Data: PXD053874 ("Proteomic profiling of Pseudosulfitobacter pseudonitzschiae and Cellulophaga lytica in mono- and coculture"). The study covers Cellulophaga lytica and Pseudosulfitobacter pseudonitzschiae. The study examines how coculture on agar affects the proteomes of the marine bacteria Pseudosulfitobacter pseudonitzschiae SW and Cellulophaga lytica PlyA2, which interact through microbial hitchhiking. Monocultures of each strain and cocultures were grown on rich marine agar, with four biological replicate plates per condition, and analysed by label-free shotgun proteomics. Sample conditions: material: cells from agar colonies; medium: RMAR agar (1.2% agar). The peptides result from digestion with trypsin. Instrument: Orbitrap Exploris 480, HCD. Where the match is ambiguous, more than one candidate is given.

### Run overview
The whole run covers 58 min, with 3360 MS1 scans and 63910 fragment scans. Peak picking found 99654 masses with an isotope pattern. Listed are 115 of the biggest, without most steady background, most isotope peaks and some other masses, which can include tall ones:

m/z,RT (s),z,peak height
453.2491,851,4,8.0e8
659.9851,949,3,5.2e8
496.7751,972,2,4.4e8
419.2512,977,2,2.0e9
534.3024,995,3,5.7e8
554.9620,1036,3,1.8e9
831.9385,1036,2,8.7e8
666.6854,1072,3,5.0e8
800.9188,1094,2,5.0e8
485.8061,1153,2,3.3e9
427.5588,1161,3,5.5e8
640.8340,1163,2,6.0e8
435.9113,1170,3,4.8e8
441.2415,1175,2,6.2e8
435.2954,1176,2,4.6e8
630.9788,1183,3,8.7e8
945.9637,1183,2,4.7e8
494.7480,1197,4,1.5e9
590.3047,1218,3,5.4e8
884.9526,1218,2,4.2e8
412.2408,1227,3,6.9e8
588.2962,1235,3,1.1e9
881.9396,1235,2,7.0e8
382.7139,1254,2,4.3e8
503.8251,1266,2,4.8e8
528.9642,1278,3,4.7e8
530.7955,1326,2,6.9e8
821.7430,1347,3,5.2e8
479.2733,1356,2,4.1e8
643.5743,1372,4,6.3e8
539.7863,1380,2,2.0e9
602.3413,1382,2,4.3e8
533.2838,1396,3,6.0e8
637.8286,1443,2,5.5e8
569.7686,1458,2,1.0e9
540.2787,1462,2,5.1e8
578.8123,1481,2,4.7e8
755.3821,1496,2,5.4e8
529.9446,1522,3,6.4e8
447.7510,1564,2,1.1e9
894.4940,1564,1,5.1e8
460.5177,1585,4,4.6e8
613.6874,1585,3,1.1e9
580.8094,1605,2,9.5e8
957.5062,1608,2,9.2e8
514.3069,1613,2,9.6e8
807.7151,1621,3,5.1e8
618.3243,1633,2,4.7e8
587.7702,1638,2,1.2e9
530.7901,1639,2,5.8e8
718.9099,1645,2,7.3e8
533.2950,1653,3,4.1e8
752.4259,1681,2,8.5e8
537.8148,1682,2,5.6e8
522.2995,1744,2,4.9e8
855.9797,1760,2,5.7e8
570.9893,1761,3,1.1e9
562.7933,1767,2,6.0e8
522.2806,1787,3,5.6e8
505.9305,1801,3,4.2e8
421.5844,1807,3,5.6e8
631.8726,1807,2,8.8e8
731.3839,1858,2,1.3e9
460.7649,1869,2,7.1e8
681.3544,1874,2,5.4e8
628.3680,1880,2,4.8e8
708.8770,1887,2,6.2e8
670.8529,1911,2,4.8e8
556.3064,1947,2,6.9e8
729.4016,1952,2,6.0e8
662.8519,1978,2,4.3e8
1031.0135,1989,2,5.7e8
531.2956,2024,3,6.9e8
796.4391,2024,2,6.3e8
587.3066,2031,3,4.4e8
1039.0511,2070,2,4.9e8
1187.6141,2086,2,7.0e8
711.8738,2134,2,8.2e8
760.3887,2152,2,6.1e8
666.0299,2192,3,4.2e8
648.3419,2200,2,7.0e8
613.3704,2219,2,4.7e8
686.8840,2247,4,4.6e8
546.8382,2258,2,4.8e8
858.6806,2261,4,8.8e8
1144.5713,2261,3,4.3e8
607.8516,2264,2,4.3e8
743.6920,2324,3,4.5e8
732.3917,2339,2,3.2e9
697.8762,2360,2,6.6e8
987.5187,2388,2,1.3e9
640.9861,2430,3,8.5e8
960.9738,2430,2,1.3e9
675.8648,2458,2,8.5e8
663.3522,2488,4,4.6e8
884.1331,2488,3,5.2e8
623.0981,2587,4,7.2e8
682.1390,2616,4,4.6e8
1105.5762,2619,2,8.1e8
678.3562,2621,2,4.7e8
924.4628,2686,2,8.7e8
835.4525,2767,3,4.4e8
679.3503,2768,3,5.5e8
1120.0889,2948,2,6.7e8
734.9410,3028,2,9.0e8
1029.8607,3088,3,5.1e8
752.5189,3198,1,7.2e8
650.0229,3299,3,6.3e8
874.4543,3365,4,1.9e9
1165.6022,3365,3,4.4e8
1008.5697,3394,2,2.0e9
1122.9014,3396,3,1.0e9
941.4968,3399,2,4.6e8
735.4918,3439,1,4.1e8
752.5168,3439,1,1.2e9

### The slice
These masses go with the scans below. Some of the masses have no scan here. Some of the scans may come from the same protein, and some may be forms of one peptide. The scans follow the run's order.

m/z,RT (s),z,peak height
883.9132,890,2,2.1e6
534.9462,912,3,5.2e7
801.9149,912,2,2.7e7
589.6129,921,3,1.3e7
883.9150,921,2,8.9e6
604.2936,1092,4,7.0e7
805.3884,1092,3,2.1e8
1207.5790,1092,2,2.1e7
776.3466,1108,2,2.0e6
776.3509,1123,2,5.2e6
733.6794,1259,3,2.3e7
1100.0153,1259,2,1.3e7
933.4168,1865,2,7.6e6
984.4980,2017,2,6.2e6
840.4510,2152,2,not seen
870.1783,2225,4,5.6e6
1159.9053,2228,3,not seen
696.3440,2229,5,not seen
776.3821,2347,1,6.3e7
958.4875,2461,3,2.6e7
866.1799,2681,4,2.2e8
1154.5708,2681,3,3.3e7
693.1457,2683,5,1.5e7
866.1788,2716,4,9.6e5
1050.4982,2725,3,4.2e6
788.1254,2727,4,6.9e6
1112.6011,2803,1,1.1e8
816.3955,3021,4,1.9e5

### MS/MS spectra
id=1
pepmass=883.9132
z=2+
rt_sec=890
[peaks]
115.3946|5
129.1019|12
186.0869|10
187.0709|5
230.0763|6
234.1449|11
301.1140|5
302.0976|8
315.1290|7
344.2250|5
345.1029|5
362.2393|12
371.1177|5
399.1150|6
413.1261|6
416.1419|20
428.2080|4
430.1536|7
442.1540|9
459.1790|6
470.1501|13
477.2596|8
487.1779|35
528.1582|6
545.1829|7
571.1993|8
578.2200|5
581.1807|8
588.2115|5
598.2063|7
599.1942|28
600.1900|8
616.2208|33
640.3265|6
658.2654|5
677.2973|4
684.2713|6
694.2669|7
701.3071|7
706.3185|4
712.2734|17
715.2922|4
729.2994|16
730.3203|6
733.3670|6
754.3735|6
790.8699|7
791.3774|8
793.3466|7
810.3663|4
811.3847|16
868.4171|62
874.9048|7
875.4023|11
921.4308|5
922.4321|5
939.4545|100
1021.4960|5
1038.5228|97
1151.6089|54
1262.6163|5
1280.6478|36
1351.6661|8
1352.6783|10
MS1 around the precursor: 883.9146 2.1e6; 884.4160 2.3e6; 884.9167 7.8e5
Top hit: ADDNAEIVAGGNYDKSK
Estimated probability: 0.99
Also possible: -
Source protein: L-glutamate gamma-semialdehyde dehydrogenase (Celly_0635, F0RB68)
Peaks accounted for: y2 (234.1449); y3 (362.2393); y4 (477.2596); y5 (640.3265); y6 (754.3735); y7 (811.3847); y8 (868.4171); y9 (939.4545); y10 (1038.5228); y11 (1151.6089); y12 (1280.6478); y13 (1351.6661); y14^2 (733.3670); y15^2 (790.8699); b2 (187.0709); b3 (302.0976); b4 (416.1419); b5 (487.1779); b6 (616.2208); b7 (729.2994); y1-H2O (129.1019); y3-H2O (344.2250); y9-H2O (921.4308); y9-NH3 (922.4321); y10-NH3 (1021.4960); b4-NH3 (399.1150); b5-NH3 (470.1501); b6-H2O (598.2063); b6-NH3 (599.1942); b7-NH3 (712.2734); b8-H2O (810.3663); a7 (701.3071); p-H2O^2 (874.9048); p-NH3^2 (875.4023); NA internal (186.0869); DN internal (230.0763); DNA internal (301.1140); NAE internal (315.1290); DDN internal (345.1029); DNAE internal (430.1536); y15^2 13C (791.3774); y13 13C (1352.6783)

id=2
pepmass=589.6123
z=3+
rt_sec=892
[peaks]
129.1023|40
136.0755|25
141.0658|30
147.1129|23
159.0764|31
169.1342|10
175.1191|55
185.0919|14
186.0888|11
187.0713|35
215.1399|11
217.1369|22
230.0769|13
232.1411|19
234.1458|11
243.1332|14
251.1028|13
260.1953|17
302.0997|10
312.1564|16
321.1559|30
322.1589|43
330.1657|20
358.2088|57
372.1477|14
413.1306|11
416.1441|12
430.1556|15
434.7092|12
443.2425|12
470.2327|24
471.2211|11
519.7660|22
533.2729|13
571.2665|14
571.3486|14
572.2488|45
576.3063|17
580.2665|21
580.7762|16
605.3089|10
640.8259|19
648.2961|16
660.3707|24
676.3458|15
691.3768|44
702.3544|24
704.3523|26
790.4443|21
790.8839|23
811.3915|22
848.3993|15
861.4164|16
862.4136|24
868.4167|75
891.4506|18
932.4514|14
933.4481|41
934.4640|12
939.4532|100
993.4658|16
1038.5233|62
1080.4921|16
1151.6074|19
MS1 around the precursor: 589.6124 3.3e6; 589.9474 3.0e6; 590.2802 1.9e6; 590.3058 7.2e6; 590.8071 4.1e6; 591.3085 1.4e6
The same neutral mass as scan 1, in a different charge state and at about the same time. Recurring here: that scan's b4, y2, y7, y8, y9, y10, y11 and y15^2.
Top hit: ADDNAEIVAGGNYDKSK
Estimated probability: 0.99
Also possible: -
Source protein: L-glutamate gamma-semialdehyde dehydrogenase (Celly_0635, F0RB68)
Peaks accounted for: y1 (147.1129); y2 (234.1458); y7 (811.3915); y8 (868.4167); y8^2 (434.7092); y9 (939.4532); y9^2 (470.2327); y10 (1038.5233); y10^2 (519.7660); y11 (1151.6074); y11^2 (576.3063); y12^2 (640.8259); y13^2 (676.3458); y15^2 (790.8839); y16^2 (848.3993); b2 (187.0713); b3 (302.0997); b4 (416.1441); y1-H2O (129.1023); y5-NH3^2 (312.1564); a2 (159.0764); AGG internal (186.0888); DNAE internal (430.1556); immonium Y (136.0755)

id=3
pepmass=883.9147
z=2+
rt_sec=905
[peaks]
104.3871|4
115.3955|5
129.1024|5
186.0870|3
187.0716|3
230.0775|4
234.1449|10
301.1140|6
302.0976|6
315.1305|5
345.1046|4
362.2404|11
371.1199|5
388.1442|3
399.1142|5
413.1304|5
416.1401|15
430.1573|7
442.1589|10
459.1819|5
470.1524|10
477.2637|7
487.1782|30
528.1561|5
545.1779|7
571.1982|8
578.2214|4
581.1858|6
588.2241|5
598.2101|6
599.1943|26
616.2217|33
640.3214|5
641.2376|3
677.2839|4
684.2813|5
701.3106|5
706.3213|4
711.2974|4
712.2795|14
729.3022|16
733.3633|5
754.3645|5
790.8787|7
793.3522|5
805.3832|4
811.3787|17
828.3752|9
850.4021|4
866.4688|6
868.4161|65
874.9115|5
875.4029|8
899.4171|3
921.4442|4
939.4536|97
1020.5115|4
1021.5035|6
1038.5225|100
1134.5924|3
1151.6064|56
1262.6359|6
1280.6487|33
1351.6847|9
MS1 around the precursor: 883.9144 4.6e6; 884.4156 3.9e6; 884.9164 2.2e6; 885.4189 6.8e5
The same neutral mass as scan 2, at another charge and at about the same time. The peaks in common include that scan's b3, b4, y2, y8, y9, y10, y11 and y15^2.
Top hit: ADDNAEIVAGGNYDKSK
Estimated probability: 0.99
Also possible: -
Source protein: L-glutamate gamma-semialdehyde dehydrogenase (Celly_0635, F0RB68)
Peaks accounted for: y2 (234.1449); y3 (362.2404); y4 (477.2637); y5 (640.3214); y6 (754.3645); y8 (868.4161); y9 (939.4536); y10 (1038.5225); y11 (1151.6064); y12 (1280.6487); y13 (1351.6847); y14^2 (733.3633); y15^2 (790.8787); b2 (187.0716); b3 (302.0976); b4 (416.1401); b5 (487.1782); b6 (616.2217); b7 (729.3022); b8 (828.3752); b9 (899.4171); y1-H2O (129.1024); y8-H2O (850.4021); y9-H2O (921.4442); y10-H2O (1020.5115); y10-NH3 (1021.5035); y11-NH3 (1134.5924); y12-H2O (1262.6359); b4-NH3 (399.1142); b5-NH3 (470.1524); b6-H2O (598.2101); b6-NH3 (599.1943); b7-H2O (711.2974); b7-NH3 (712.2795); a4 (388.1442); a5 (459.1819); a6 (588.2241); a7 (701.3106); p-H2O^2 (874.9115); p-NH3^2 (875.4029); NA internal (186.0870); DN internal (230.0775); DNA internal (301.1140); NAE internal (315.1305); DDN internal (345.1046); DNAE internal (430.1573)

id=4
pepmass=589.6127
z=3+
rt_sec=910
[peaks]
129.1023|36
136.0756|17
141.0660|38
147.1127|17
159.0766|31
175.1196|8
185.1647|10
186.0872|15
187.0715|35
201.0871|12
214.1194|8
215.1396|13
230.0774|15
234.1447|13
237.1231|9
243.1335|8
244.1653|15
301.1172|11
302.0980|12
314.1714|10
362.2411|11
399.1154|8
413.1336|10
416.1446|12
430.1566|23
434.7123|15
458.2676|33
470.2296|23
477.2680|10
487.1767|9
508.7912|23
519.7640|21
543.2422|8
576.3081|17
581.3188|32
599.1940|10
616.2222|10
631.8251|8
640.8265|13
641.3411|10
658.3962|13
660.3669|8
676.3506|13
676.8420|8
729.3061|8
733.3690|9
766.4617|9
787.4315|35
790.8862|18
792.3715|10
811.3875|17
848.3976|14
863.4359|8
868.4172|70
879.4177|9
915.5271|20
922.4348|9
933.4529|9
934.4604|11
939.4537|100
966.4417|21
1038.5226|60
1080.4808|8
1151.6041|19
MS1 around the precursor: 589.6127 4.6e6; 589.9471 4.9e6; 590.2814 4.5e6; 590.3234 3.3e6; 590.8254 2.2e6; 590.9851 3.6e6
The same precursor as scan 2 and at about the same time. Shared peaks include that scan's y10, y10^2, y11, y11^2, y12^2, y13^2, y15^2 and y16^2.
Top hit: ADDNAEIVAGGNYDKSK
Estimated probability: 0.99
Also possible: -
Source protein: L-glutamate gamma-semialdehyde dehydrogenase (Celly_0635, F0RB68)
Peaks accounted for: y1 (147.1127); y2 (234.1447); y3 (362.2411); y4 (477.2680); y7 (811.3875); y8 (868.4172); y8^2 (434.7123); y9 (939.4537); y9^2 (470.2296); y10 (1038.5226); y10^2 (519.7640); y11 (1151.6041); y11^2 (576.3081); y12^2 (640.8265); y13^2 (676.3506); y14^2 (733.3690); y15^2 (790.8862); y16^2 (848.3976); b2 (187.0715); b3 (302.0980); b4 (416.1446); b5 (487.1767); b6 (616.2222); b7 (729.3061); y1-H2O (129.1023); y9-NH3 (922.4348); y12-H2O^2 (631.8251); b4-NH3 (399.1154); b6-NH3 (599.1940); a2 (159.0766); NA internal (186.0872); AE internal (201.0871); EI-CO internal (215.1396); DN internal (230.0774); EI internal (243.1335); DNA internal (301.1172); AEI internal (314.1714); DNAE internal (430.1566); immonium Y (136.0756)

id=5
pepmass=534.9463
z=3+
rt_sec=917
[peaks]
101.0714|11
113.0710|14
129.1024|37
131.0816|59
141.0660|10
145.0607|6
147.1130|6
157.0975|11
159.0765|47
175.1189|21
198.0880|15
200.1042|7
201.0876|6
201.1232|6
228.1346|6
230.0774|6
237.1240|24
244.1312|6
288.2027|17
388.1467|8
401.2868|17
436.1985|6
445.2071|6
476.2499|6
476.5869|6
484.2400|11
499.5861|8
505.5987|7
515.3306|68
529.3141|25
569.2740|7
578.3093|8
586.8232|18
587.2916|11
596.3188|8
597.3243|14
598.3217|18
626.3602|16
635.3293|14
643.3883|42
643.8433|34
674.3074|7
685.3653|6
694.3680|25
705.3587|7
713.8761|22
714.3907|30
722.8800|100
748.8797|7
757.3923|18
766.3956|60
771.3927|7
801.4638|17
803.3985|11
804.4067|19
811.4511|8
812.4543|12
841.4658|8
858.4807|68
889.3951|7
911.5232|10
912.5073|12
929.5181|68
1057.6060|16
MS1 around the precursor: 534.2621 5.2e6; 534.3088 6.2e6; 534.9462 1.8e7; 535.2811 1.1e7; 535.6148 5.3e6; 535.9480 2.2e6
Top hit: ASGTNDKAGSAQNLLR
Estimated probability: 0.99
Also possible: -
Source protein: L-glutamate gamma-semialdehyde dehydrogenase (Celly_0635, F0RB68)
Peaks accounted for: y1 (175.1189); y2 (288.2027); y3 (401.2868); y4 (515.3306); y5 (643.3883); y7 (801.4638); y8 (858.4807); y9 (929.5181); y10 (1057.6060); y10^2 (529.3141); y11^2 (586.8232); y12^2 (643.8433); y13^2 (694.3680); y14^2 (722.8800); y15^2 (766.3956); b2 (159.0765); b7 (674.3074); b10 (889.3951); b10^2 (445.2071); y5-NH3 (626.3602); y11-NH3^2 (578.3093); y12-NH3^2 (635.3293); y13-H2O^2 (685.3653); y14-H2O^2 (713.8761); y15-H2O^2 (757.3923); b2-H2O (141.0660); b3-H2O (198.0880); b10-H2O^2 (436.1985); a2 (131.0816); SG internal (145.0607); AQ internal (200.1042); NL internal (228.1346); ND internal (230.0774); DK internal (244.1312); GTND internal (388.1467); immonium Q (101.0714)

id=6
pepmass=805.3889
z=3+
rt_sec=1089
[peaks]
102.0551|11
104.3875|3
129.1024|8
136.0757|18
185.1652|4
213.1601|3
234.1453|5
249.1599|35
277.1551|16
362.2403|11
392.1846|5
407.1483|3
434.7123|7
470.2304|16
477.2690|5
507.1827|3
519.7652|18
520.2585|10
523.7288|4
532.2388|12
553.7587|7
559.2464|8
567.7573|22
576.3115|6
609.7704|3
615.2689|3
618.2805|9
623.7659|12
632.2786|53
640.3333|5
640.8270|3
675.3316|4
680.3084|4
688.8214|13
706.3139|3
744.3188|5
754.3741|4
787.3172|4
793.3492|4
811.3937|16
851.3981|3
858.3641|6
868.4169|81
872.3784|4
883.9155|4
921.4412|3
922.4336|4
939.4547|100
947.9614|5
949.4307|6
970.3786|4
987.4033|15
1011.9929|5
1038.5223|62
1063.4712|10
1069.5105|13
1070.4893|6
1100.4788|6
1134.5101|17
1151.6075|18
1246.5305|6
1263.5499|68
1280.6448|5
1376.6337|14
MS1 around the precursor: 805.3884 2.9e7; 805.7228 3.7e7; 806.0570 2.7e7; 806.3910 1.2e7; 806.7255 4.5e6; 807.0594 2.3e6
Relative to scan 4, this peptide measures about 647.33 Da heavier. Recurring here: that scan's y8^2, y9, y9^2, y10, y10^2, y11, y11^2 and y12^2. Shifted by that mass: scan 4's b3 to 949.4307 (b9 here), b4 to 1063.4712 (b10 here), b5 to 1134.5101 (b11 here), b6 to 1263.5499 (b12 here), b7 to 1376.6337 (b13 here).
Top hit: YIDGAKADDNAEIVAGGNYDKSK
Estimated probability: 0.99
Also possible: -
Source protein: L-glutamate gamma-semialdehyde dehydrogenase (Celly_0635, F0RB68)
Peaks accounted for: y2 (234.1453); y3 (362.2403); y4 (477.2690); y5 (640.3333); y6 (754.3741); y7 (811.3937); y8 (868.4169); y8^2 (434.7123); y9 (939.4547); y9^2 (470.2304); y10 (1038.5223); y10^2 (519.7652); y11 (1151.6075); y11^2 (576.3115); y12 (1280.6448); y12^2 (640.8270); y17^2 (883.9155); y18^2 (947.9614); y20^2 (1011.9929); y21^2 (1069.5105); b2 (277.1551); b3 (392.1846); b9 (949.4307); b10 (1063.4712); b10^2 (532.2388); b11 (1134.5101); b11^2 (567.7573); b12 (1263.5499); b12^2 (632.2786); b13 (1376.6337); b13^2 (688.8214); y1-H2O (129.1024); y8-NH3 (851.3981); y9-H2O (921.4412); y9-NH3 (922.4336); b10-NH3^2 (523.7288); b11-NH3^2 (559.2464); b12-NH3 (1246.5305); b12-NH3^2 (623.7659); b13-NH3^2 (680.3084); a2 (249.1599); IV-CO internal (185.1652); IV internal (213.1601); immonium E (102.0551); immonium Y (136.0757)

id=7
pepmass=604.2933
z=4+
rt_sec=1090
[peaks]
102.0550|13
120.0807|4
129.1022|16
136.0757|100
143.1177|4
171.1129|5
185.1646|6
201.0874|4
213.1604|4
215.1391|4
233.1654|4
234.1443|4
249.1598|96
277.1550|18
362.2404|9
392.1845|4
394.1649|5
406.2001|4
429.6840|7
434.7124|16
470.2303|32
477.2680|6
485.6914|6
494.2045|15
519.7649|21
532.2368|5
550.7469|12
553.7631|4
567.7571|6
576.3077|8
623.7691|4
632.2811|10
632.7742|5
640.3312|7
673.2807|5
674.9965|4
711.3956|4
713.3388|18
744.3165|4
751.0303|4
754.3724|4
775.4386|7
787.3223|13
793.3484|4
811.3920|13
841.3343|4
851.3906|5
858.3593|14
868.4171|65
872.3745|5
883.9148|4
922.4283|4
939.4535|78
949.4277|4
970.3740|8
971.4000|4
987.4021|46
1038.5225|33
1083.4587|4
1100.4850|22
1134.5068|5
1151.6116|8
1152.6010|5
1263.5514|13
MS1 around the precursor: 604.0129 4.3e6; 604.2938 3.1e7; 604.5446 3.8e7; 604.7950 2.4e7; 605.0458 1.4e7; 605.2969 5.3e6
The same neutral mass as scan 6, in a different charge state and at about the same time. Shared peaks include scan 6's y8^2, y9, y9^2, y10, y10^2, y11, y11^2 and y17^2.
Top hit: YIDGAKADDNAEIVAGGNYDKSK
Estimated probability: 0.99
Also possible: -
Source protein: L-glutamate gamma-semialdehyde dehydrogenase (Celly_0635, F0RB68)
Peaks accounted for: y2 (234.1443); y3 (362.2404); y4 (477.2680); y5 (640.3312); y6 (754.3724); y7 (811.3920); y7^2 (406.2001); y8 (868.4171); y8^2 (434.7124); y9 (939.4535); y9^2 (470.2303); y10 (1038.5225); y10^2 (519.7649); y11 (1151.6116); y11^2 (576.3077); y17^2 (883.9148); y20^3 (674.9965); y21^3 (713.3388); y22^3 (751.0303); b2 (277.1550); b3 (392.1845); b9 (949.4277); b10^2 (532.2368); b11 (1134.5068); b11^2 (567.7571); b12 (1263.5514); b12^2 (632.2811); y1-H2O (129.1022); y8-NH3 (851.3906); y9-NH3 (922.4283); b12-NH3^2 (623.7691); a2 (249.1598); VA-CO internal (143.1177); VA internal (171.1129); IV-CO internal (185.1646); AE internal (201.0874); IV internal (213.1604); immonium E (102.0550); immonium Y (136.0757)

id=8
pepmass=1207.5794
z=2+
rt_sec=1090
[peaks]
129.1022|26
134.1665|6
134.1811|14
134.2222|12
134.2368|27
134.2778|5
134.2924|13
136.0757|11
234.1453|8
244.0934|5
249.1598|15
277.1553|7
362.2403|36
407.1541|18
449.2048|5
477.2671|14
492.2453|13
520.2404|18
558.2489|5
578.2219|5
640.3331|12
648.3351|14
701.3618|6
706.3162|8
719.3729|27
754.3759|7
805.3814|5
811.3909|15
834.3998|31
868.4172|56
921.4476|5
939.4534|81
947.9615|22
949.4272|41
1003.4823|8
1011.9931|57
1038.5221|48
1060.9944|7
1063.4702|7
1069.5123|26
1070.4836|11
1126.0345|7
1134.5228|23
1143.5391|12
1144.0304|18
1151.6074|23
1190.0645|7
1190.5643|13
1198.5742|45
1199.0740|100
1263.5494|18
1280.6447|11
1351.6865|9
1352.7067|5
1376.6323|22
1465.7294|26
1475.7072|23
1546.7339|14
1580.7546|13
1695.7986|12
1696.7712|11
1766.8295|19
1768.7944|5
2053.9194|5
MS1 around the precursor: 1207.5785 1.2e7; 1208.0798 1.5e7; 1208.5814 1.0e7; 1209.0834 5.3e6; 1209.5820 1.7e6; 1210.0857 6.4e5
Same neutral mass as scan 7, in a different charge state and at about the same time. The peaks in common include scan 7's y4, y5, y6, y7, y8, y9, y10 and y11.
Top hit: YIDGAKADDNAEIVAGGNYDKSK
Estimated probability: 0.99
Also possible: -
Source protein: L-glutamate gamma-semialdehyde dehydrogenase (Celly_0635, F0RB68)
Peaks accounted for: y2 (234.1453); y3 (362.2403); y4 (477.2671); y5 (640.3331); y6 (754.3759); y7 (811.3909); y8 (868.4172); y9 (939.4534); y10 (1038.5221); y11 (1151.6074); y12 (1280.6447); y13 (1351.6865); y14 (1465.7294); y15 (1580.7546); y16 (1695.7986); y17 (1766.8295); y18^2 (947.9615); y20^2 (1011.9931); y21^2 (1069.5123); b2 (277.1553); b4 (449.2048); b5 (520.2404); b6 (648.3351); b7 (719.3729); b8 (834.3998); b9 (949.4272); b10 (1063.4702); b12 (1263.5494); b13 (1376.6323); b14 (1475.7072); b15 (1546.7339); y1-H2O (129.1022); y9-H2O (921.4476); y20-NH3^2 (1003.4823); y21-NH3^2 (1060.9944); b7-H2O (701.3618); a2 (249.1598); a5 (492.2453); p-H2O^2 (1198.5742); p-NH3^2 (1199.0740); DGA internal (244.0934); immonium Y (136.0757)

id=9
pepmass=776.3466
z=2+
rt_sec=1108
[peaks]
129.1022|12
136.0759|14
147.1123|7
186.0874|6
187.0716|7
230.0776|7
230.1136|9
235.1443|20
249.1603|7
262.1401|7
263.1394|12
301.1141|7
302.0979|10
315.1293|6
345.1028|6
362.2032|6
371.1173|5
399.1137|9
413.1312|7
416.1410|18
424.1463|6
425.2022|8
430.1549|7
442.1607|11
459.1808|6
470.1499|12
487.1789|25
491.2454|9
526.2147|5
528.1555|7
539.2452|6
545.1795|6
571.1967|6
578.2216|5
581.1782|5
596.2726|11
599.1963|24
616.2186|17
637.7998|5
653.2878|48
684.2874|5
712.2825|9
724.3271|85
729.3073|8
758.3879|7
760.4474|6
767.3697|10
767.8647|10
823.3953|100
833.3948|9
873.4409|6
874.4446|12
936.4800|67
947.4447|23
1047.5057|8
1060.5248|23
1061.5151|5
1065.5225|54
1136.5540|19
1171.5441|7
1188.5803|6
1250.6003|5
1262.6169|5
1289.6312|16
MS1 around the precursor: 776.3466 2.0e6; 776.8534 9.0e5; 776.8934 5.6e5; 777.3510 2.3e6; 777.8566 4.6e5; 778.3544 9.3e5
Against scan 1, the neutral mass is about 215.13 Da lighter. The peaks in common include that scan's b2, b3, b4, b5, b6 and b7. Shifted by that mass: that scan's y5 to 425.2022 (y3 here), y6 to 539.2452 (y4 here), y8 to 653.2878 (y6 here), y9 to 724.3271 (y7 here), y10 to 823.3953 (y8 here).
Top hit: ADDNAEIVAGGNYDK
Estimated probability: 0.90
Also possible: -
Source protein: L-glutamate gamma-semialdehyde dehydrogenase (Celly_0635, F0RB68)
Peaks accounted for: y1 (147.1123); y2 (262.1401); y3 (425.2022); y4 (539.2452); y5 (596.2726); y6 (653.2878); y7 (724.3271); y8 (823.3953); y9 (936.4800); y10 (1065.5225); y11 (1136.5540); y12 (1250.6003); b2 (187.0716); b3 (302.0979); b4 (416.1410); b5 (487.1789); b6 (616.2186); b7 (729.3073); y1-H2O (129.1022); y10-H2O (1047.5057); b4-NH3 (399.1137); b5-NH3 (470.1499); b6-NH3 (599.1963); b7-NH3 (712.2825); a5 (459.1808); NA internal (186.0874); DN internal (230.0776); DNA internal (301.1141); NAE internal (315.1293); DDN internal (345.1028); DNAE internal (430.1549); immonium Y (136.0759)

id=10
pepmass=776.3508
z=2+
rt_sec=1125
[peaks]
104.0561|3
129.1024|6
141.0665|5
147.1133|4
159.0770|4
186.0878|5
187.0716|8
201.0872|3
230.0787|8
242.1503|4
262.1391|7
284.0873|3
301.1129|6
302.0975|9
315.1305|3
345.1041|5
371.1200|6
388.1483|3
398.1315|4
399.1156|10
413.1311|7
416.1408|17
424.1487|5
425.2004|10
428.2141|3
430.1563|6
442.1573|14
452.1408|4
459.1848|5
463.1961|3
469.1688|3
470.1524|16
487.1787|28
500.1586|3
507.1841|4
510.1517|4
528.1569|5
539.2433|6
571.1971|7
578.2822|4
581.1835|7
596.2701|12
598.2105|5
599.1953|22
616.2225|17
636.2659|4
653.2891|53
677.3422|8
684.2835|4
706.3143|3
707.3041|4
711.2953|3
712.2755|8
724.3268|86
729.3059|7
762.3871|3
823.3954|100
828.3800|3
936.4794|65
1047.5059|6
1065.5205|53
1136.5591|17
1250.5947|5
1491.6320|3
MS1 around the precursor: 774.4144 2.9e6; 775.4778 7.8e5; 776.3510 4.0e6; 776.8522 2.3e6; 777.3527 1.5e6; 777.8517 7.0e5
Same precursor as scan 9 and at about the same time. Recurring here: that scan's y5, y6, y7, y8, y9, y10, y11 and y12.
Top hit: ADDNAEIVAGGNYDK
Estimated probability: 0.99
Also possible: -
Source protein: L-glutamate gamma-semialdehyde dehydrogenase (Celly_0635, F0RB68)
Peaks accounted for: y1 (147.1133); y2 (262.1391); y3 (425.2004); y4 (539.2433); y5 (596.2701); y6 (653.2891); y7 (724.3268); y8 (823.3954); y9 (936.4794); y10 (1065.5205); y11 (1136.5591); y12 (1250.5947); b2 (187.0716); b3 (302.0975); b4 (416.1408); b5 (487.1787); b6 (616.2225); b7 (729.3059); b8 (828.3800); y1-H2O (129.1024); y6-NH3 (636.2659); y7-H2O (706.3143); y7-NH3 (707.3041); y10-H2O (1047.5059); b3-H2O (284.0873); b4-H2O (398.1315); b4-NH3 (399.1156); b5-H2O (469.1688); b5-NH3 (470.1524); b6-H2O (598.2105); b6-NH3 (599.1953); b7-H2O (711.2953); b7-NH3 (712.2755); a2 (159.0770); a4 (388.1483); a5 (459.1848); NA internal (186.0878); AE internal (201.0872); DN internal (230.0787); DNA internal (301.1129); NAE internal (315.1305); DDN internal (345.1041); NAEI internal (428.2141); DNAE internal (430.1563)

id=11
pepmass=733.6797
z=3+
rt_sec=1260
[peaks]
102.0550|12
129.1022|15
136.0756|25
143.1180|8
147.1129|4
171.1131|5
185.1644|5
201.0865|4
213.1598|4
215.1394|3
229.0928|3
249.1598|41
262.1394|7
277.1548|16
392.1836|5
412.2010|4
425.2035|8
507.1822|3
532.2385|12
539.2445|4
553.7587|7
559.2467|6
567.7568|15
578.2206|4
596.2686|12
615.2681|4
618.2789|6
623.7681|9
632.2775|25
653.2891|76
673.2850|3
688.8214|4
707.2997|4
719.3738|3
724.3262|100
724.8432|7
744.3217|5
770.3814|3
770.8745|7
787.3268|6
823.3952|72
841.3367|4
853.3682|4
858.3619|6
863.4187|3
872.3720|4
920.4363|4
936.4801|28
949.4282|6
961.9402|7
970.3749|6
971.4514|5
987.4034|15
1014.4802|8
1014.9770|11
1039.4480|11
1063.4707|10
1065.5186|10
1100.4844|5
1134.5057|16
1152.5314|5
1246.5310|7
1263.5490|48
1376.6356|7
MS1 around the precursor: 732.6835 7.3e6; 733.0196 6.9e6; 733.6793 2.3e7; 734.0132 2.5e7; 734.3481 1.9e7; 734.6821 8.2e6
Against scan 7, the neutral mass is about 215.13 Da lighter. The peaks in common include scan 7's b2, b3, b9, b10^2, b11, b11^2, b12 and b12^2. Moved by the same mass: that scan's y3 to 147.1129 (y1 here), y4 to 262.1394 (y2 here), y5 to 425.2035 (y3 here), y6 to 539.2445 (y4 here), y7 to 596.2686 (y5 here).
Top hit: YIDGAKADDNAEIVAGGNYDK
Estimated probability: 0.99
Also possible: -
Source protein: L-glutamate gamma-semialdehyde dehydrogenase (Celly_0635, F0RB68)
Peaks accounted for: y1 (147.1129); y2 (262.1394); y3 (425.2035); y4 (539.2445); y5 (596.2686); y6 (653.2891); y7 (724.3262); y8 (823.3952); y8^2 (412.2010); y9 (936.4801); y10 (1065.5186); y19^2 (961.9402); b2 (277.1548); b3 (392.1836); b7 (719.3738); b9 (949.4282); b10 (1063.4707); b10^2 (532.2385); b11 (1134.5057); b11^2 (567.7568); b12 (1263.5490); b12^2 (632.2775); b13 (1376.6356); b13^2 (688.8214); y1-H2O (129.1022); y7-NH3 (707.2997); b11-NH3^2 (559.2467); b12-NH3 (1246.5310); b12-NH3^2 (623.7681); a2 (249.1598); VA-CO internal (143.1180); VA internal (171.1131); IV-CO internal (185.1644); AE internal (201.0865); IV internal (213.1598); GGN internal (229.0928); immonium E (102.0550); immonium Y (136.0756)

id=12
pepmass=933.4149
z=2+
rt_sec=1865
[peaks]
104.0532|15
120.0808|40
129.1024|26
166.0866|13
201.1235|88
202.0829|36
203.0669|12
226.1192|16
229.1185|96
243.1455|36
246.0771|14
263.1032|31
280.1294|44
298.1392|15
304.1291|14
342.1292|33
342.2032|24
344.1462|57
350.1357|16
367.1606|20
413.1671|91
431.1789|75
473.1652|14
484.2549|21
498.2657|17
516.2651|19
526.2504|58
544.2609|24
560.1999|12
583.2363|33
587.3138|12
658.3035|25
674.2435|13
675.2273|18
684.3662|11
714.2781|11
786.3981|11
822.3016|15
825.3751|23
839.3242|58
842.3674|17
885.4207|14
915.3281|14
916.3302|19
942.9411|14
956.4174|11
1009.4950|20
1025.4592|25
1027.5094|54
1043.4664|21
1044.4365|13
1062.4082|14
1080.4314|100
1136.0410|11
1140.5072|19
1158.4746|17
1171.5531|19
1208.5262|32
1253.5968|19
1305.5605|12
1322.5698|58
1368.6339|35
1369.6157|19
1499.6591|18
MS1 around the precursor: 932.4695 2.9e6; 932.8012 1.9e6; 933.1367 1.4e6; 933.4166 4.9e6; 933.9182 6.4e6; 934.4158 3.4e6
Top hit: DLDSINKPGSPEDMSNF
Estimated probability: 0.99
Also possible: -
Source protein: L-glutamate gamma-semialdehyde dehydrogenase (Celly_0635, F0RB68)
Peaks accounted for: y1 (166.0866); y2 (280.1294); y3 (367.1606); y7 (839.3242); y10 (1080.4314); y11 (1208.5262); y12 (1322.5698); b2 (229.1185); b3 (344.1462); b4 (431.1789); b5 (544.2609); b6 (658.3035); b7 (786.3981); b10 (1027.5094); b12 (1253.5968); b13 (1368.6339); b14 (1499.6591); y2-NH3 (263.1032); y3-NH3 (350.1357); y7-NH3 (822.3016); y10-H2O (1062.4082); b4-H2O (413.1671); b5-H2O (526.2504); b10-H2O (1009.4950); b16-NH3^2 (842.3674); a2 (201.1235); a5 (516.2651); SN internal (202.0829); DS internal (203.0669); NK internal (243.1455); PED internal (342.1292); PEDMS internal (560.1999); PGSPED internal (583.2363); PEDMSN internal (674.2435); immonium M (104.0532); immonium F (120.0808)

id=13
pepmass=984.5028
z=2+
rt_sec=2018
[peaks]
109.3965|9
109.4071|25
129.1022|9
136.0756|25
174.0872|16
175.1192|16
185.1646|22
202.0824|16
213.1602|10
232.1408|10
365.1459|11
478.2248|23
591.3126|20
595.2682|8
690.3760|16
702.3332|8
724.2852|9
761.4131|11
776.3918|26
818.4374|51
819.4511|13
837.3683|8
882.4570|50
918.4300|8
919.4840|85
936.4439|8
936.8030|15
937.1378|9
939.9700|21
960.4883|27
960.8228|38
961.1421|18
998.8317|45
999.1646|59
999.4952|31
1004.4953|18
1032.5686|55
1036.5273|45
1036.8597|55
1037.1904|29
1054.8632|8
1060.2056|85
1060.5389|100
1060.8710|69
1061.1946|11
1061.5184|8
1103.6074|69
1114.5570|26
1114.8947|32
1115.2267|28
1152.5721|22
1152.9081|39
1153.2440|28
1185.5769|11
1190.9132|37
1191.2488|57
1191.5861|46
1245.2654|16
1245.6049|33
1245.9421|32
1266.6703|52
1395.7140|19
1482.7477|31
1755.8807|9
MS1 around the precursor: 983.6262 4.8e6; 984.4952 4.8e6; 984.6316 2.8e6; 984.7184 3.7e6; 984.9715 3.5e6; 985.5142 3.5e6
Top hit: LVDGTSEYALTGAVLSTDR
Estimated probability: 0.99
Also possible: -
Source protein: L-glutamate gamma-semialdehyde dehydrogenase (Celly_0635, F0RB68)
Peaks accounted for: y1 (175.1192); y4 (478.2248); y5 (591.3126); y6 (690.3760); y7 (761.4131); y8 (818.4374); y9 (919.4840); y10 (1032.5686); y11 (1103.6074); y12 (1266.6703); y13 (1395.7140); y14 (1482.7477); b2 (213.1602); b7 (702.3332); b9-H2O (918.4300); a2 (185.1646); immonium Y (136.0756)

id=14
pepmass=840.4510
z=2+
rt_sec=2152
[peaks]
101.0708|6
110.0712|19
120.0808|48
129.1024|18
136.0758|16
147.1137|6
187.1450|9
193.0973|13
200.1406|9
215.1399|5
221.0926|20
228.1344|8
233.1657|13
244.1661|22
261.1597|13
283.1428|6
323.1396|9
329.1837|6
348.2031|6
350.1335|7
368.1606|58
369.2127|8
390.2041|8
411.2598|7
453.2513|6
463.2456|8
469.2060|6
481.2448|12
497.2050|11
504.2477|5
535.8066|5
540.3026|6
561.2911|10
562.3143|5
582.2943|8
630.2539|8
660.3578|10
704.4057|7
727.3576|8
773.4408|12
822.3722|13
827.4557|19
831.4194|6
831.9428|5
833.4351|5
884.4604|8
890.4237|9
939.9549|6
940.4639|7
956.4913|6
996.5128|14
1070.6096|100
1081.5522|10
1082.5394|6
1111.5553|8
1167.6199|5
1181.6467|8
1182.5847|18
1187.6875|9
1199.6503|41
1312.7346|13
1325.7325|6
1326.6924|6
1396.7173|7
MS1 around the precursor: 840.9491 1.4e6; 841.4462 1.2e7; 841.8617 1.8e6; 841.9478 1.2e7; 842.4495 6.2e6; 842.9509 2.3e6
Top hit: GYFIEPTVIVTTDPK
Estimated probability: 0.99
Also possible: -
Source protein: L-glutamate gamma-semialdehyde dehydrogenase (Celly_0635, F0RB68)
Peaks accounted for: y1 (147.1137); y2 (244.1661); y5 (561.2911); y6 (660.3578); y7 (773.4408); y10 (1070.6096); y10^2 (535.8066); y11 (1199.6503); y12 (1312.7346); b2 (221.0926); b3 (368.1606); b4 (481.2448); y1-H2O (129.1024); y11-H2O (1181.6467); a2 (193.0973); a4 (453.2513); p-NH3^2 (831.9428); FI-CO internal (233.1657); FI internal (261.1597); FIE internal (390.2041); PTVI internal (411.2598); immonium F (120.0808); immonium Y (136.0758)

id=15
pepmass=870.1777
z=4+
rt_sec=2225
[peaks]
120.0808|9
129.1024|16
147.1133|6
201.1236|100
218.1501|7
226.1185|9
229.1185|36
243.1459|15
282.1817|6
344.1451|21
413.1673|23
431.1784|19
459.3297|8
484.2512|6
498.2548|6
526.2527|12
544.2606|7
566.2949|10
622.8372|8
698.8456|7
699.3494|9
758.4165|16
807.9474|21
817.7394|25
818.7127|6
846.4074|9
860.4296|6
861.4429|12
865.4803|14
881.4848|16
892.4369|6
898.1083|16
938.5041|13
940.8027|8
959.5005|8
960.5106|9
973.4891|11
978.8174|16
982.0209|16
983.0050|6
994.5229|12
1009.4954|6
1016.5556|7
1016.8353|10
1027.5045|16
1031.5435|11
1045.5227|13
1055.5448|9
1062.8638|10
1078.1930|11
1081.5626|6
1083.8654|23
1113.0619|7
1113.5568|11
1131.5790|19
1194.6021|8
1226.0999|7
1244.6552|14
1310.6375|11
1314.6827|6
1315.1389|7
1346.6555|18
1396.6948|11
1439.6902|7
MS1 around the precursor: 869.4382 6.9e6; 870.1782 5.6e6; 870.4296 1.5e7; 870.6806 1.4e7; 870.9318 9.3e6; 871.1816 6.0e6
Against scan 12, the neutral mass is about 1611.87 Da heavier. Recurring here: scan 12's b2, b3, b4, b5 and b10.
Top hit: DLDSINKPGSPEDM[Oxidation]SNFVTAVIHEGSFDKLAK
Estimated probability: 0.99
Also possible: -
Source protein: L-glutamate gamma-semialdehyde dehydrogenase (Celly_0635, F0RB68)
Peaks accounted for: y1 (147.1133); y2 (218.1501); y4 (459.3297); y8 (865.4803); y9 (994.5229); y10 (1131.5790); y10^2 (566.2949); y11 (1244.6552); y11^2 (622.8372); y14^2 (758.4165); y15^2 (807.9474); y16^2 (881.4848); y17^2 (938.5041); y18^2 (982.0209); y19^2 (1055.5448); y20^2 (1113.0619); y22^2 (1226.0999); y22^3 (817.7394); y25^2 (1346.6555); y25^3 (898.1083); y26^3 (940.8027); y27^3 (978.8174); y29^3 (1045.5227); y30^3 (1083.8654); b2 (229.1185); b3 (344.1451); b4 (431.1784); b5 (544.2606); b10 (1027.5045); y1-H2O (129.1024); b4-H2O (413.1673); b5-H2O (526.2527); b10-H2O (1009.4954); a2 (201.1236); NK internal (243.1459); immonium F (120.0808); y20^2 13C (1113.5568)

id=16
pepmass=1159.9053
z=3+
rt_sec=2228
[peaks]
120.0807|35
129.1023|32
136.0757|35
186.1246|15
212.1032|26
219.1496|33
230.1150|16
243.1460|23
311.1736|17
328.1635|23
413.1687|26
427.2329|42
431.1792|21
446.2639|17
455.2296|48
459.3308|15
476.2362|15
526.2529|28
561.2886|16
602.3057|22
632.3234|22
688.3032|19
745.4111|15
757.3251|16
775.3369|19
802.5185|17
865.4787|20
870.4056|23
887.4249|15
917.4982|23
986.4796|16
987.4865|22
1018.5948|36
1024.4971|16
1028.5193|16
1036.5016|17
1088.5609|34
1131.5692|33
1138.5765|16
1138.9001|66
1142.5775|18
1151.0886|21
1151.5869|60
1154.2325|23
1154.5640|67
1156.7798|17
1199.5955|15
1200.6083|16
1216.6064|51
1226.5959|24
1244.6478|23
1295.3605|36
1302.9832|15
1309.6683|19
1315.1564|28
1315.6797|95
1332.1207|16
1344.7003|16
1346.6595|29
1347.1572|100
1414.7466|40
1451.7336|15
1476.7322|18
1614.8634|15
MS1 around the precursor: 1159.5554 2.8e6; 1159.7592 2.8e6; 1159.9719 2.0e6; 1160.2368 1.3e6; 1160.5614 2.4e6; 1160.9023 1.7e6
Same neutral mass as scan 15, in a different charge state and at about the same time. Shared peaks include scan 15's b4, y4, y8, y10, y11 and y25^2.
Top hit: DLDSINKPGSPEDM[Oxidation]SNFVTAVIHEGSFDKLAK
Estimated probability: 0.90
Also possible: -
Source protein: L-glutamate gamma-semialdehyde dehydrogenase (Celly_0635, F0RB68)
Peaks accounted for: y4 (459.3308); y8 (865.4787); y10 (1131.5692); y11 (1244.6478); y13 (1414.7466); y15 (1614.8634); y25^2 (1346.6595); b4 (431.1792); y1-H2O (129.1023); b4-H2O (413.1687); b5-H2O (526.2529); p-NH3^3 (1154.2325); immonium F (120.0807); p-NH3^3 13C (1154.5640)

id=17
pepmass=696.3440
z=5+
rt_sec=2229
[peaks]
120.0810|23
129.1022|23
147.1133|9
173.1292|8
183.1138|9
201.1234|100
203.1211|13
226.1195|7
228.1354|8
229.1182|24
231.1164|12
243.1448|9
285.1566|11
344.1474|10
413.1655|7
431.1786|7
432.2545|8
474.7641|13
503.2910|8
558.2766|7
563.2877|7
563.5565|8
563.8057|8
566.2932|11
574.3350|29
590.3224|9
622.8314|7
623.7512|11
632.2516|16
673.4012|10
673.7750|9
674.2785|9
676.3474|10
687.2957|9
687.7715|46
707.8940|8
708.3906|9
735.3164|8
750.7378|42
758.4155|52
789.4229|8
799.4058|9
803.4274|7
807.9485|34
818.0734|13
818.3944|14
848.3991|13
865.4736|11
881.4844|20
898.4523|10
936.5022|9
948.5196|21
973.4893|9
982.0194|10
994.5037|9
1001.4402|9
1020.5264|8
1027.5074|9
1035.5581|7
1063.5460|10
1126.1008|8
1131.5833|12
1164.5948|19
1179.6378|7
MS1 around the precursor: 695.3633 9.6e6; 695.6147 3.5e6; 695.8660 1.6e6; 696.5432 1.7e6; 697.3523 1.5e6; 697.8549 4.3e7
The same neutral mass as scan 15, at another charge and at about the same time. Shared peaks include that scan's y8, y10, y10^2, y11^2, y14^2, y15^2, y16^2 and y18^2.
Top hit: DLDSINKPGSPEDM[Oxidation]SNFVTAVIHEGSFDKLAK
Estimated probability: 0.90
Also possible: -
Source protein: L-glutamate gamma-semialdehyde dehydrogenase (Celly_0635, F0RB68)
Peaks accounted for: y1 (147.1133); y8 (865.4736); y10 (1131.5833); y10^2 (566.2932); y11^2 (622.8314); y13^2 (707.8940); y14^2 (758.4155); y15^2 (807.9485); y16^2 (881.4844); y18^2 (982.0194); b2 (229.1182); b3 (344.1474); b4 (431.1786); b10 (1027.5074); y1-H2O (129.1022); b4-H2O (413.1655); a2 (201.1234); IN internal (228.1354); NK internal (243.1448); immonium F (120.0810); y13^2 13C (708.3906)

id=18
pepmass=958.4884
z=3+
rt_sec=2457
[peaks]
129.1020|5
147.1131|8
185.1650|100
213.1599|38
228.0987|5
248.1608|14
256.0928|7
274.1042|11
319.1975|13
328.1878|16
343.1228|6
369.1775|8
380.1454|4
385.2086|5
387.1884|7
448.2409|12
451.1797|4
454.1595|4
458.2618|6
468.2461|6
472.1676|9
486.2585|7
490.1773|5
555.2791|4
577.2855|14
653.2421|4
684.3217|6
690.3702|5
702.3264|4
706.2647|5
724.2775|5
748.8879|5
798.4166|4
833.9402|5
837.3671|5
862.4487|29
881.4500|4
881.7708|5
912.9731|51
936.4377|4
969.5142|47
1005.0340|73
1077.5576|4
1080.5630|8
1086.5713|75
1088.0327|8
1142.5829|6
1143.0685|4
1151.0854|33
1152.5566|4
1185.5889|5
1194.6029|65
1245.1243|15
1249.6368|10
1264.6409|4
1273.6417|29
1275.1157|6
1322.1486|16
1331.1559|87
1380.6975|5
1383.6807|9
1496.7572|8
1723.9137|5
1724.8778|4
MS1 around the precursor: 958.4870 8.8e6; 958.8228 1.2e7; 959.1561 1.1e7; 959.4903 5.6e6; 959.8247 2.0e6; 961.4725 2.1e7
Compared with scan 13, the neutral mass is about 905.45 Da heavier. Shared peaks include that scan's b2 and b7. Moved by the same mass: that scan's y1 to 1080.5630 (y9 here), y4 to 1383.6807 (y12 here), y5 to 1496.7572 (y13 here), y8 to 1723.9137 (y16 here).
Top hit: LVDGTSEYALTGAVLSTDRYAIEEATK
Estimated probability: 0.99
Also possible: -
Source protein: L-glutamate gamma-semialdehyde dehydrogenase (Celly_0635, F0RB68)
Peaks accounted for: y1 (147.1131); y2 (248.1608); y3 (319.1975); y4 (448.2409); y5 (577.2855); y6 (690.3702); y9 (1080.5630); y12 (1383.6807); y13 (1496.7572); y13^2 (748.8879); y14^2 (798.4166); y15^2 (833.9402); y16 (1723.9137); y16^2 (862.4487); y17^2 (912.9731); y18^2 (969.5142); y19^2 (1005.0340); y20^2 (1086.5713); y21^2 (1151.0854); y22^2 (1194.6029); y23^2 (1245.1243); y24^2 (1273.6417); y25^2 (1331.1559); y26^2 (1380.6975); b2 (213.1599); b3 (328.1878); b4 (385.2086); b5 (486.2585); b7 (702.3264); b9 (936.4377); y1-H2O (129.1020); y20-H2O^2 (1077.5576); y21-NH3^2 (1142.5829); y22-H2O^2 (1185.5889); y24-H2O^2 (1264.6409); y25-H2O^2 (1322.1486); b5-H2O (468.2461); b6-H2O (555.2791); b7-H2O (684.3217); a2 (185.1650); a5 (458.2618); DGT-H2O internal (256.0928); DGT internal (274.1042); SEY internal (380.1454)

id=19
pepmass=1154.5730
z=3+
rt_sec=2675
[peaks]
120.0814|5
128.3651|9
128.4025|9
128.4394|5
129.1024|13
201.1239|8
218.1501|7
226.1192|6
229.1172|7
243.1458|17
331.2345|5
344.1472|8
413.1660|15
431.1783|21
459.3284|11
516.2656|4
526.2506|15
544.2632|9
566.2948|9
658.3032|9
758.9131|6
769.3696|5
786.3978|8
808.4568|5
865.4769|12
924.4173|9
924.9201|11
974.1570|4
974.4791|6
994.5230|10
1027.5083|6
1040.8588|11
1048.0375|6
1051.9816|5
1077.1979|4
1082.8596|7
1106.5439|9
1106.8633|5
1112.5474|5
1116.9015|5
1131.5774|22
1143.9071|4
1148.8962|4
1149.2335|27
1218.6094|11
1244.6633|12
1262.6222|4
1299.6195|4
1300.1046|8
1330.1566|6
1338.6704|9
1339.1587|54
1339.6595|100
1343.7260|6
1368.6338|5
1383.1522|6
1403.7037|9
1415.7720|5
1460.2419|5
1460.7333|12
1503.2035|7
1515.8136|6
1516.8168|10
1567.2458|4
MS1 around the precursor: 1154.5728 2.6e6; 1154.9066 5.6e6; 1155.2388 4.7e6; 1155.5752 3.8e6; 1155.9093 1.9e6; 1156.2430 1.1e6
Relative to scan 15, the neutral mass is about 15.98 Da lighter. Shared peaks include that scan's b10, y2, y4, y8, y9, y10, y10^2 and y11. Moved by the same mass, divided by the ion's charge: scan 15's y25^2 to 1338.6704.
Top hit: DLDSINKPGSPEDMSNFVTAVIHEGSFDKLAK
Estimated probability: 0.99
Also possible: -
Source protein: L-glutamate gamma-semialdehyde dehydrogenase (Celly_0635, F0RB68)
Peaks accounted for: y2 (218.1501); y3 (331.2345); y4 (459.3284); y7 (808.4568); y8 (865.4769); y9 (994.5230); y10 (1131.5774); y10^2 (566.2948); y11 (1244.6633); y12 (1343.7260); y14 (1515.8136); y25^2 (1338.6704); b2 (229.1172); b3 (344.1472); b4 (431.1783); b5 (544.2632); b6 (658.3032); b7 (786.3978); b10 (1027.5083); b13 (1368.6338); b17^2 (924.4173); y1-H2O (129.1024); y25-NH3^2 (1330.1566); b4-H2O (413.1660); b5-H2O (526.2506); b7-NH3 (769.3696); b11-H2O (1106.5439); a2 (201.1239); a5 (516.2656); p-NH3^3 (1148.8962); immonium F (120.0814); b17^2 13C (924.9201); y14 13C (1516.8168)

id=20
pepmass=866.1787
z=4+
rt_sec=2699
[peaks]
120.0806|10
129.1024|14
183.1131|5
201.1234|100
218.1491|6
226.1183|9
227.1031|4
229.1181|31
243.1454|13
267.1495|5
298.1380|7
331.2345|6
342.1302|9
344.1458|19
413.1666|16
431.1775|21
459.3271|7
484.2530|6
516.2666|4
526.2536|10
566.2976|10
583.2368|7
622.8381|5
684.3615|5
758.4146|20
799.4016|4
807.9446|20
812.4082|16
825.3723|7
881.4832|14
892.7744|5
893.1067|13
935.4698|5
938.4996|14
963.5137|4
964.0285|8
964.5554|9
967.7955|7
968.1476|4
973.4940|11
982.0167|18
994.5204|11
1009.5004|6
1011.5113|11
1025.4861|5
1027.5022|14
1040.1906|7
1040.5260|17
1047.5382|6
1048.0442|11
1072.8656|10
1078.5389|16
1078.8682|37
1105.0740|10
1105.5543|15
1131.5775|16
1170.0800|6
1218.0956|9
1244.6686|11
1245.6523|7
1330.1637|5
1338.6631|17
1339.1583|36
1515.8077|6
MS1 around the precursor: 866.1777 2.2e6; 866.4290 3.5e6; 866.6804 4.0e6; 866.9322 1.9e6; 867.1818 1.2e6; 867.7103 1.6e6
The same neutral mass as scan 19, at another charge and at about the same time. The peaks in common include scan 19's y3, y4, y9, y10, y10^2, y11, y14 and y25^2.
Top hit: DLDSINKPGSPEDMSNFVTAVIHEGSFDKLAK
Estimated probability: 0.99
Also possible: -
Source protein: L-glutamate gamma-semialdehyde dehydrogenase (Celly_0635, F0RB68)
Peaks accounted for: y2 (218.1491); y3 (331.2345); y4 (459.3271); y9 (994.5204); y10 (1131.5775); y10^2 (566.2976); y11 (1244.6686); y11^2 (622.8381); y14 (1515.8077); y14^2 (758.4146); y15^2 (807.9446); y16^2 (881.4832); y17^2 (938.4996); y18^2 (982.0167); y19^2 (1047.5382); y22^2 (1218.0956); y22^3 (812.4082); y25^2 (1338.6631); y25^3 (892.7744); y26^3 (935.4698); y27^3 (973.4940); y29^3 (1040.1906); y30^3 (1078.5389); b2 (229.1181); b3 (344.1458); b4 (431.1775); b10 (1027.5022); y1-H2O (129.1024); y25-NH3^2 (1330.1637); b4-H2O (413.1666); b5-H2O (526.2536); b10-H2O (1009.5004); a2 (201.1234); PE internal (227.1031); NK internal (243.1454); PED internal (342.1302); PGSPED internal (583.2368); immonium F (120.0806); y25^3 13C (893.1067); y29^3 13C (1040.5260); y19^2 13C (1048.0442); y30^3 13C (1078.8682); y25^2 13C (1339.1583)

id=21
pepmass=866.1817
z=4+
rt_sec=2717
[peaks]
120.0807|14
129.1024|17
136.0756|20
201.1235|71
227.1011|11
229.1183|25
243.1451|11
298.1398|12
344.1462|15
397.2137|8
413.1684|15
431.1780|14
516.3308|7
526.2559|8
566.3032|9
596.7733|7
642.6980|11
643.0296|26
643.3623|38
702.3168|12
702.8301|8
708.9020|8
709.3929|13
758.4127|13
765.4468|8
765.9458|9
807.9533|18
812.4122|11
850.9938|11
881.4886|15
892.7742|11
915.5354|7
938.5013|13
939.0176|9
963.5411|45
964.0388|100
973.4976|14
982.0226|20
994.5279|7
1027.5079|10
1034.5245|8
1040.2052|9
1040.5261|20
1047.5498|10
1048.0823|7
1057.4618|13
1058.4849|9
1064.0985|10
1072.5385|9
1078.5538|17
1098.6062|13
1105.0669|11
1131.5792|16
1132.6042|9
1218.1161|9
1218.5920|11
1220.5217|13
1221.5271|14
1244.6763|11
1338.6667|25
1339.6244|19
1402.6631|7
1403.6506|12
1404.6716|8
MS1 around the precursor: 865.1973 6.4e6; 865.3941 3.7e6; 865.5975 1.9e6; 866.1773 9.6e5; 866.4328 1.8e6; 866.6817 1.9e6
The same neutral mass as scan 19, at another charge. The peaks in common include scan 19's b3, b4, b10, y9, y10, y10^2, y11 and y25^2.
Top hit: DLDSINKPGSPEDMSNFVTAVIHEGSFDKLAK
Estimated probability: 0.99
Also possible: -
Source protein: L-glutamate gamma-semialdehyde dehydrogenase (Celly_0635, F0RB68)
Peaks accounted for: y9 (994.5279); y10 (1131.5792); y10^2 (566.3032); y11 (1244.6763); y14^2 (758.4127); y15^2 (807.9533); y16^2 (881.4886); y17^2 (938.5013); y18^2 (982.0226); y19^2 (1047.5498); y20^2 (1105.0669); y22^2 (1218.1161); y22^3 (812.4122); y25^2 (1338.6667); y25^3 (892.7742); y27^3 (973.4976); y29^3 (1040.2052); y30^3 (1078.5538); b2 (229.1183); b3 (344.1462); b4 (431.1780); b10 (1027.5079); y1-H2O (129.1024); b4-H2O (413.1684); b5-H2O (526.2559); a2 (201.1235); immonium F (120.0807)

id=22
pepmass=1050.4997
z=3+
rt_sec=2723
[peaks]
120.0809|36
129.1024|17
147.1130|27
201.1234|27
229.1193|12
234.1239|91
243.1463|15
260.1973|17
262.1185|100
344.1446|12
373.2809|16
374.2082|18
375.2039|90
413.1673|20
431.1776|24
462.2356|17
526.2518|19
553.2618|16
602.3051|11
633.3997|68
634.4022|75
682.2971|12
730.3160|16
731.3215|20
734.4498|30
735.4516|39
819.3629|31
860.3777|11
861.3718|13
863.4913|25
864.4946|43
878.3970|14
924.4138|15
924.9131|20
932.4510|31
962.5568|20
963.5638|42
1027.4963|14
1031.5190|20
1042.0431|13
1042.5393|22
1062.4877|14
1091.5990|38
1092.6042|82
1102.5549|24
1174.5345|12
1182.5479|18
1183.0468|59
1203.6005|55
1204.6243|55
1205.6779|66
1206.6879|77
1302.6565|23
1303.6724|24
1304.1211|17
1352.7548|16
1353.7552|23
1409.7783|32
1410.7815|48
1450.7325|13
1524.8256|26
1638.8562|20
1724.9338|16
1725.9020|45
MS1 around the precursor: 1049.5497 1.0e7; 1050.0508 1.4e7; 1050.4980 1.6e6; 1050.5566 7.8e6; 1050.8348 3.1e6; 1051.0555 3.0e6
Compared with scan 20, this peptide measures about 312.21 Da lighter. Recurring here: that scan's b2, b3, b4 and b10. Moved by the same mass: that scan's y4 to 147.1130 (y1 here), y9 to 682.2971 (y6 here), y10 to 819.3629 (y7 here), y11 to 932.4510 (y8 here), y14 to 1203.6005 (y11 here).
Top hit: DLDSINKPGSPEDMSNFVTAVIHEGSFDK
Estimated probability: 0.99
Also possible: -
Source protein: L-glutamate gamma-semialdehyde dehydrogenase (Celly_0635, F0RB68)
Peaks accounted for: y1 (147.1130); y5 (553.2618); y6 (682.2971); y7 (819.3629); y8 (932.4510); y9 (1031.5190); y10 (1102.5549); y11 (1203.6005); y11^2 (602.3051); y12 (1302.6565); y22^2 (1182.5479); b2 (229.1193); b3 (344.1446); b4 (431.1776); b10 (1027.4963); b17^2 (924.4138); y1-H2O (129.1024); b4-H2O (413.1673); b5-H2O (526.2518); a2 (201.1234); immonium F (120.0809); b17^2 13C (924.9131)
Likely also present: NFLSNNGFIEVETPYLIK/2 at m/z 1049.55, with y2 (260.1973); b2 (262.1185); y3 (373.2809); b3 (375.2039); b4 (462.2356); y5 (633.3997); y6 (734.4498); y7 (863.4913); y8 (962.5568); y9 (1091.5990)

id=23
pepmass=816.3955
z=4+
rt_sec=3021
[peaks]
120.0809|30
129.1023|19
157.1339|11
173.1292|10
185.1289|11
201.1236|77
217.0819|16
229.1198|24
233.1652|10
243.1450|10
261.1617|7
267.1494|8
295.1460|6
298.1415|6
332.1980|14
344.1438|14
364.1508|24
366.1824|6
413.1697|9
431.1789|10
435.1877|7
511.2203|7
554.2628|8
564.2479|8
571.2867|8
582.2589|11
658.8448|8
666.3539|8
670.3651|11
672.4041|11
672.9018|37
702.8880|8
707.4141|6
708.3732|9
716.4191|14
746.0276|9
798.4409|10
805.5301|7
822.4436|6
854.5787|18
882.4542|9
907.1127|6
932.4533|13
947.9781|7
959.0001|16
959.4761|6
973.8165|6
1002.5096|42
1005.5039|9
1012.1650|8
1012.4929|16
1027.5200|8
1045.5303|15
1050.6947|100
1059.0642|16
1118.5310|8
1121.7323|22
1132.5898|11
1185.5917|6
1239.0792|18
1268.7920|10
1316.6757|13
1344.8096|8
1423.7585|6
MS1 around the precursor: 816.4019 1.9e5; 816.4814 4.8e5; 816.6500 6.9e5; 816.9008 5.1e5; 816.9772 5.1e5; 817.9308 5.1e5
Relative to scan 22, this peptide measures about 113.08 Da heavier. The peaks in common include that scan's b2, b3 and b4. Moved by the same mass, divided by the ion's charge: that scan's y7 to 932.4533 (y8 here), y8 to 1045.5303 (y9 here), y11 to 1316.6757 (y12 here), y11^2 to 658.8448 (y12^2 here), y22^2 to 1239.0792 (y23^2 here).
Top hit: DLDSINKPGSPEDMSNFVTAVIHEGSFDKL
Estimated probability: 0.90
Also possible: -
Source protein: L-glutamate gamma-semialdehyde dehydrogenase (Celly_0635, F0RB68)
Peaks accounted for: y6 (666.3539); y8 (932.4533); y9 (1045.5303); y12 (1316.6757); y12^2 (658.8448); y13^2 (708.3732); y16^2 (882.4542); y17^2 (947.9781); y18^2 (1005.5039); y20^2 (1118.5310); y20^3 (746.0276); y23^2 (1239.0792); y25^3 (907.1127); y27^3 (973.8165); y28^3 (1012.1650); b2 (229.1198); b3 (344.1438); b4 (431.1789); b10 (1027.5200); b4-H2O (413.1697); b11-NH3^2 (554.2628); a2 (201.1236); immonium F (120.0809); y28^3 13C (1012.4929)

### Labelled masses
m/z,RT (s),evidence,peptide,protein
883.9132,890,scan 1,ADDNAEIVAGGNYDKSK,L-glutamate gamma-semialdehyde dehydrogenase (F0RB68)
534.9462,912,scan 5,ASGTNDKAGSAQNLLR,L-glutamate gamma-semialdehyde dehydrogenase (F0RB68)
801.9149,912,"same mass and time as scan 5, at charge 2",ASGTNDKAGSAQNLLR,L-glutamate gamma-semialdehyde dehydrogenase (F0RB68)
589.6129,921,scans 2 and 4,ADDNAEIVAGGNYDKSK,L-glutamate gamma-semialdehyde dehydrogenase (F0RB68)
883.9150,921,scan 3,ADDNAEIVAGGNYDKSK,L-glutamate gamma-semialdehyde dehydrogenase (F0RB68)
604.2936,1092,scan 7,YIDGAKADDNAEIVAGGNYDKSK,L-glutamate gamma-semialdehyde dehydrogenase (F0RB68)
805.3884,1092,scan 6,YIDGAKADDNAEIVAGGNYDKSK,L-glutamate gamma-semialdehyde dehydrogenase (F0RB68)
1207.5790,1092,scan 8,YIDGAKADDNAEIVAGGNYDKSK,L-glutamate gamma-semialdehyde dehydrogenase (F0RB68)
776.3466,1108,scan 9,ADDNAEIVAGGNYDK,L-glutamate gamma-semialdehyde dehydrogenase (F0RB68)
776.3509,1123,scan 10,ADDNAEIVAGGNYDK,L-glutamate gamma-semialdehyde dehydrogenase (F0RB68)
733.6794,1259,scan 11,YIDGAKADDNAEIVAGGNYDK,L-glutamate gamma-semialdehyde dehydrogenase (F0RB68)
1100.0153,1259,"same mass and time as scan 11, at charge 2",YIDGAKADDNAEIVAGGNYDK,L-glutamate gamma-semialdehyde dehydrogenase (F0RB68)
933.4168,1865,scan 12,DLDSINKPGSPEDMSNF,L-glutamate gamma-semialdehyde dehydrogenase (F0RB68)
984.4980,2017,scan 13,LVDGTSEYALTGAVLSTDR,L-glutamate gamma-semialdehyde dehydrogenase (F0RB68)
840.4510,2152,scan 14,GYFIEPTVIVTTDPK,L-glutamate gamma-semialdehyde dehydrogenase (F0RB68)
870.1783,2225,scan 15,DLDSINKPGSPEDM[Oxidation]SNFVTAVIHEGSFDKLAK,L-glutamate gamma-semialdehyde dehydrogenase (F0RB68)
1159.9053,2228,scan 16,DLDSINKPGSPEDM[Oxidation]SNFVTAVIHEGSFDKLAK,L-glutamate gamma-semialdehyde dehydrogenase (F0RB68)
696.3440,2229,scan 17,DLDSINKPGSPEDM[Oxidation]SNFVTAVIHEGSFDKLAK,L-glutamate gamma-semialdehyde dehydrogenase (F0RB68)
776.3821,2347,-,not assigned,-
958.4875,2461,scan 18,LVDGTSEYALTGAVLSTDRYAIEEATK,L-glutamate gamma-semialdehyde dehydrogenase (F0RB68)
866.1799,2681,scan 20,DLDSINKPGSPEDMSNFVTAVIHEGSFDKLAK,L-glutamate gamma-semialdehyde dehydrogenase (F0RB68)
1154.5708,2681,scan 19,DLDSINKPGSPEDMSNFVTAVIHEGSFDKLAK,L-glutamate gamma-semialdehyde dehydrogenase (F0RB68)
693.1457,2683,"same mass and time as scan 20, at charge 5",DLDSINKPGSPEDMSNFVTAVIHEGSFDKLAK,L-glutamate gamma-semialdehyde dehydrogenase (F0RB68)
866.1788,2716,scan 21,DLDSINKPGSPEDMSNFVTAVIHEGSFDKLAK,L-glutamate gamma-semialdehyde dehydrogenase (F0RB68)
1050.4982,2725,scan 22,DLDSINKPGSPEDMSNFVTAVIHEGSFDK,L-glutamate gamma-semialdehyde dehydrogenase (F0RB68)
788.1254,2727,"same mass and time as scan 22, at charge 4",DLDSINKPGSPEDMSNFVTAVIHEGSFDK,L-glutamate gamma-semialdehyde dehydrogenase (F0RB68)
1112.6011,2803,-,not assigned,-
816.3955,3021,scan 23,DLDSINKPGSPEDMSNFVTAVIHEGSFDKL,L-glutamate gamma-semialdehyde dehydrogenase (F0RB68)

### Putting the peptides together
- Scans 1, 2, 3, 4, 5, 6, 7, 8, 9, 10, 11, 12, 13, 14, 15, 16, 17, 18, 19, 20, 21, 22 and 23: 12 peptides of L-glutamate gamma-semialdehyde dehydrogenase (Celly_0635, F0RB68). These scans cover residues 350-419, 448-474 and 504-519 of its 542 residues.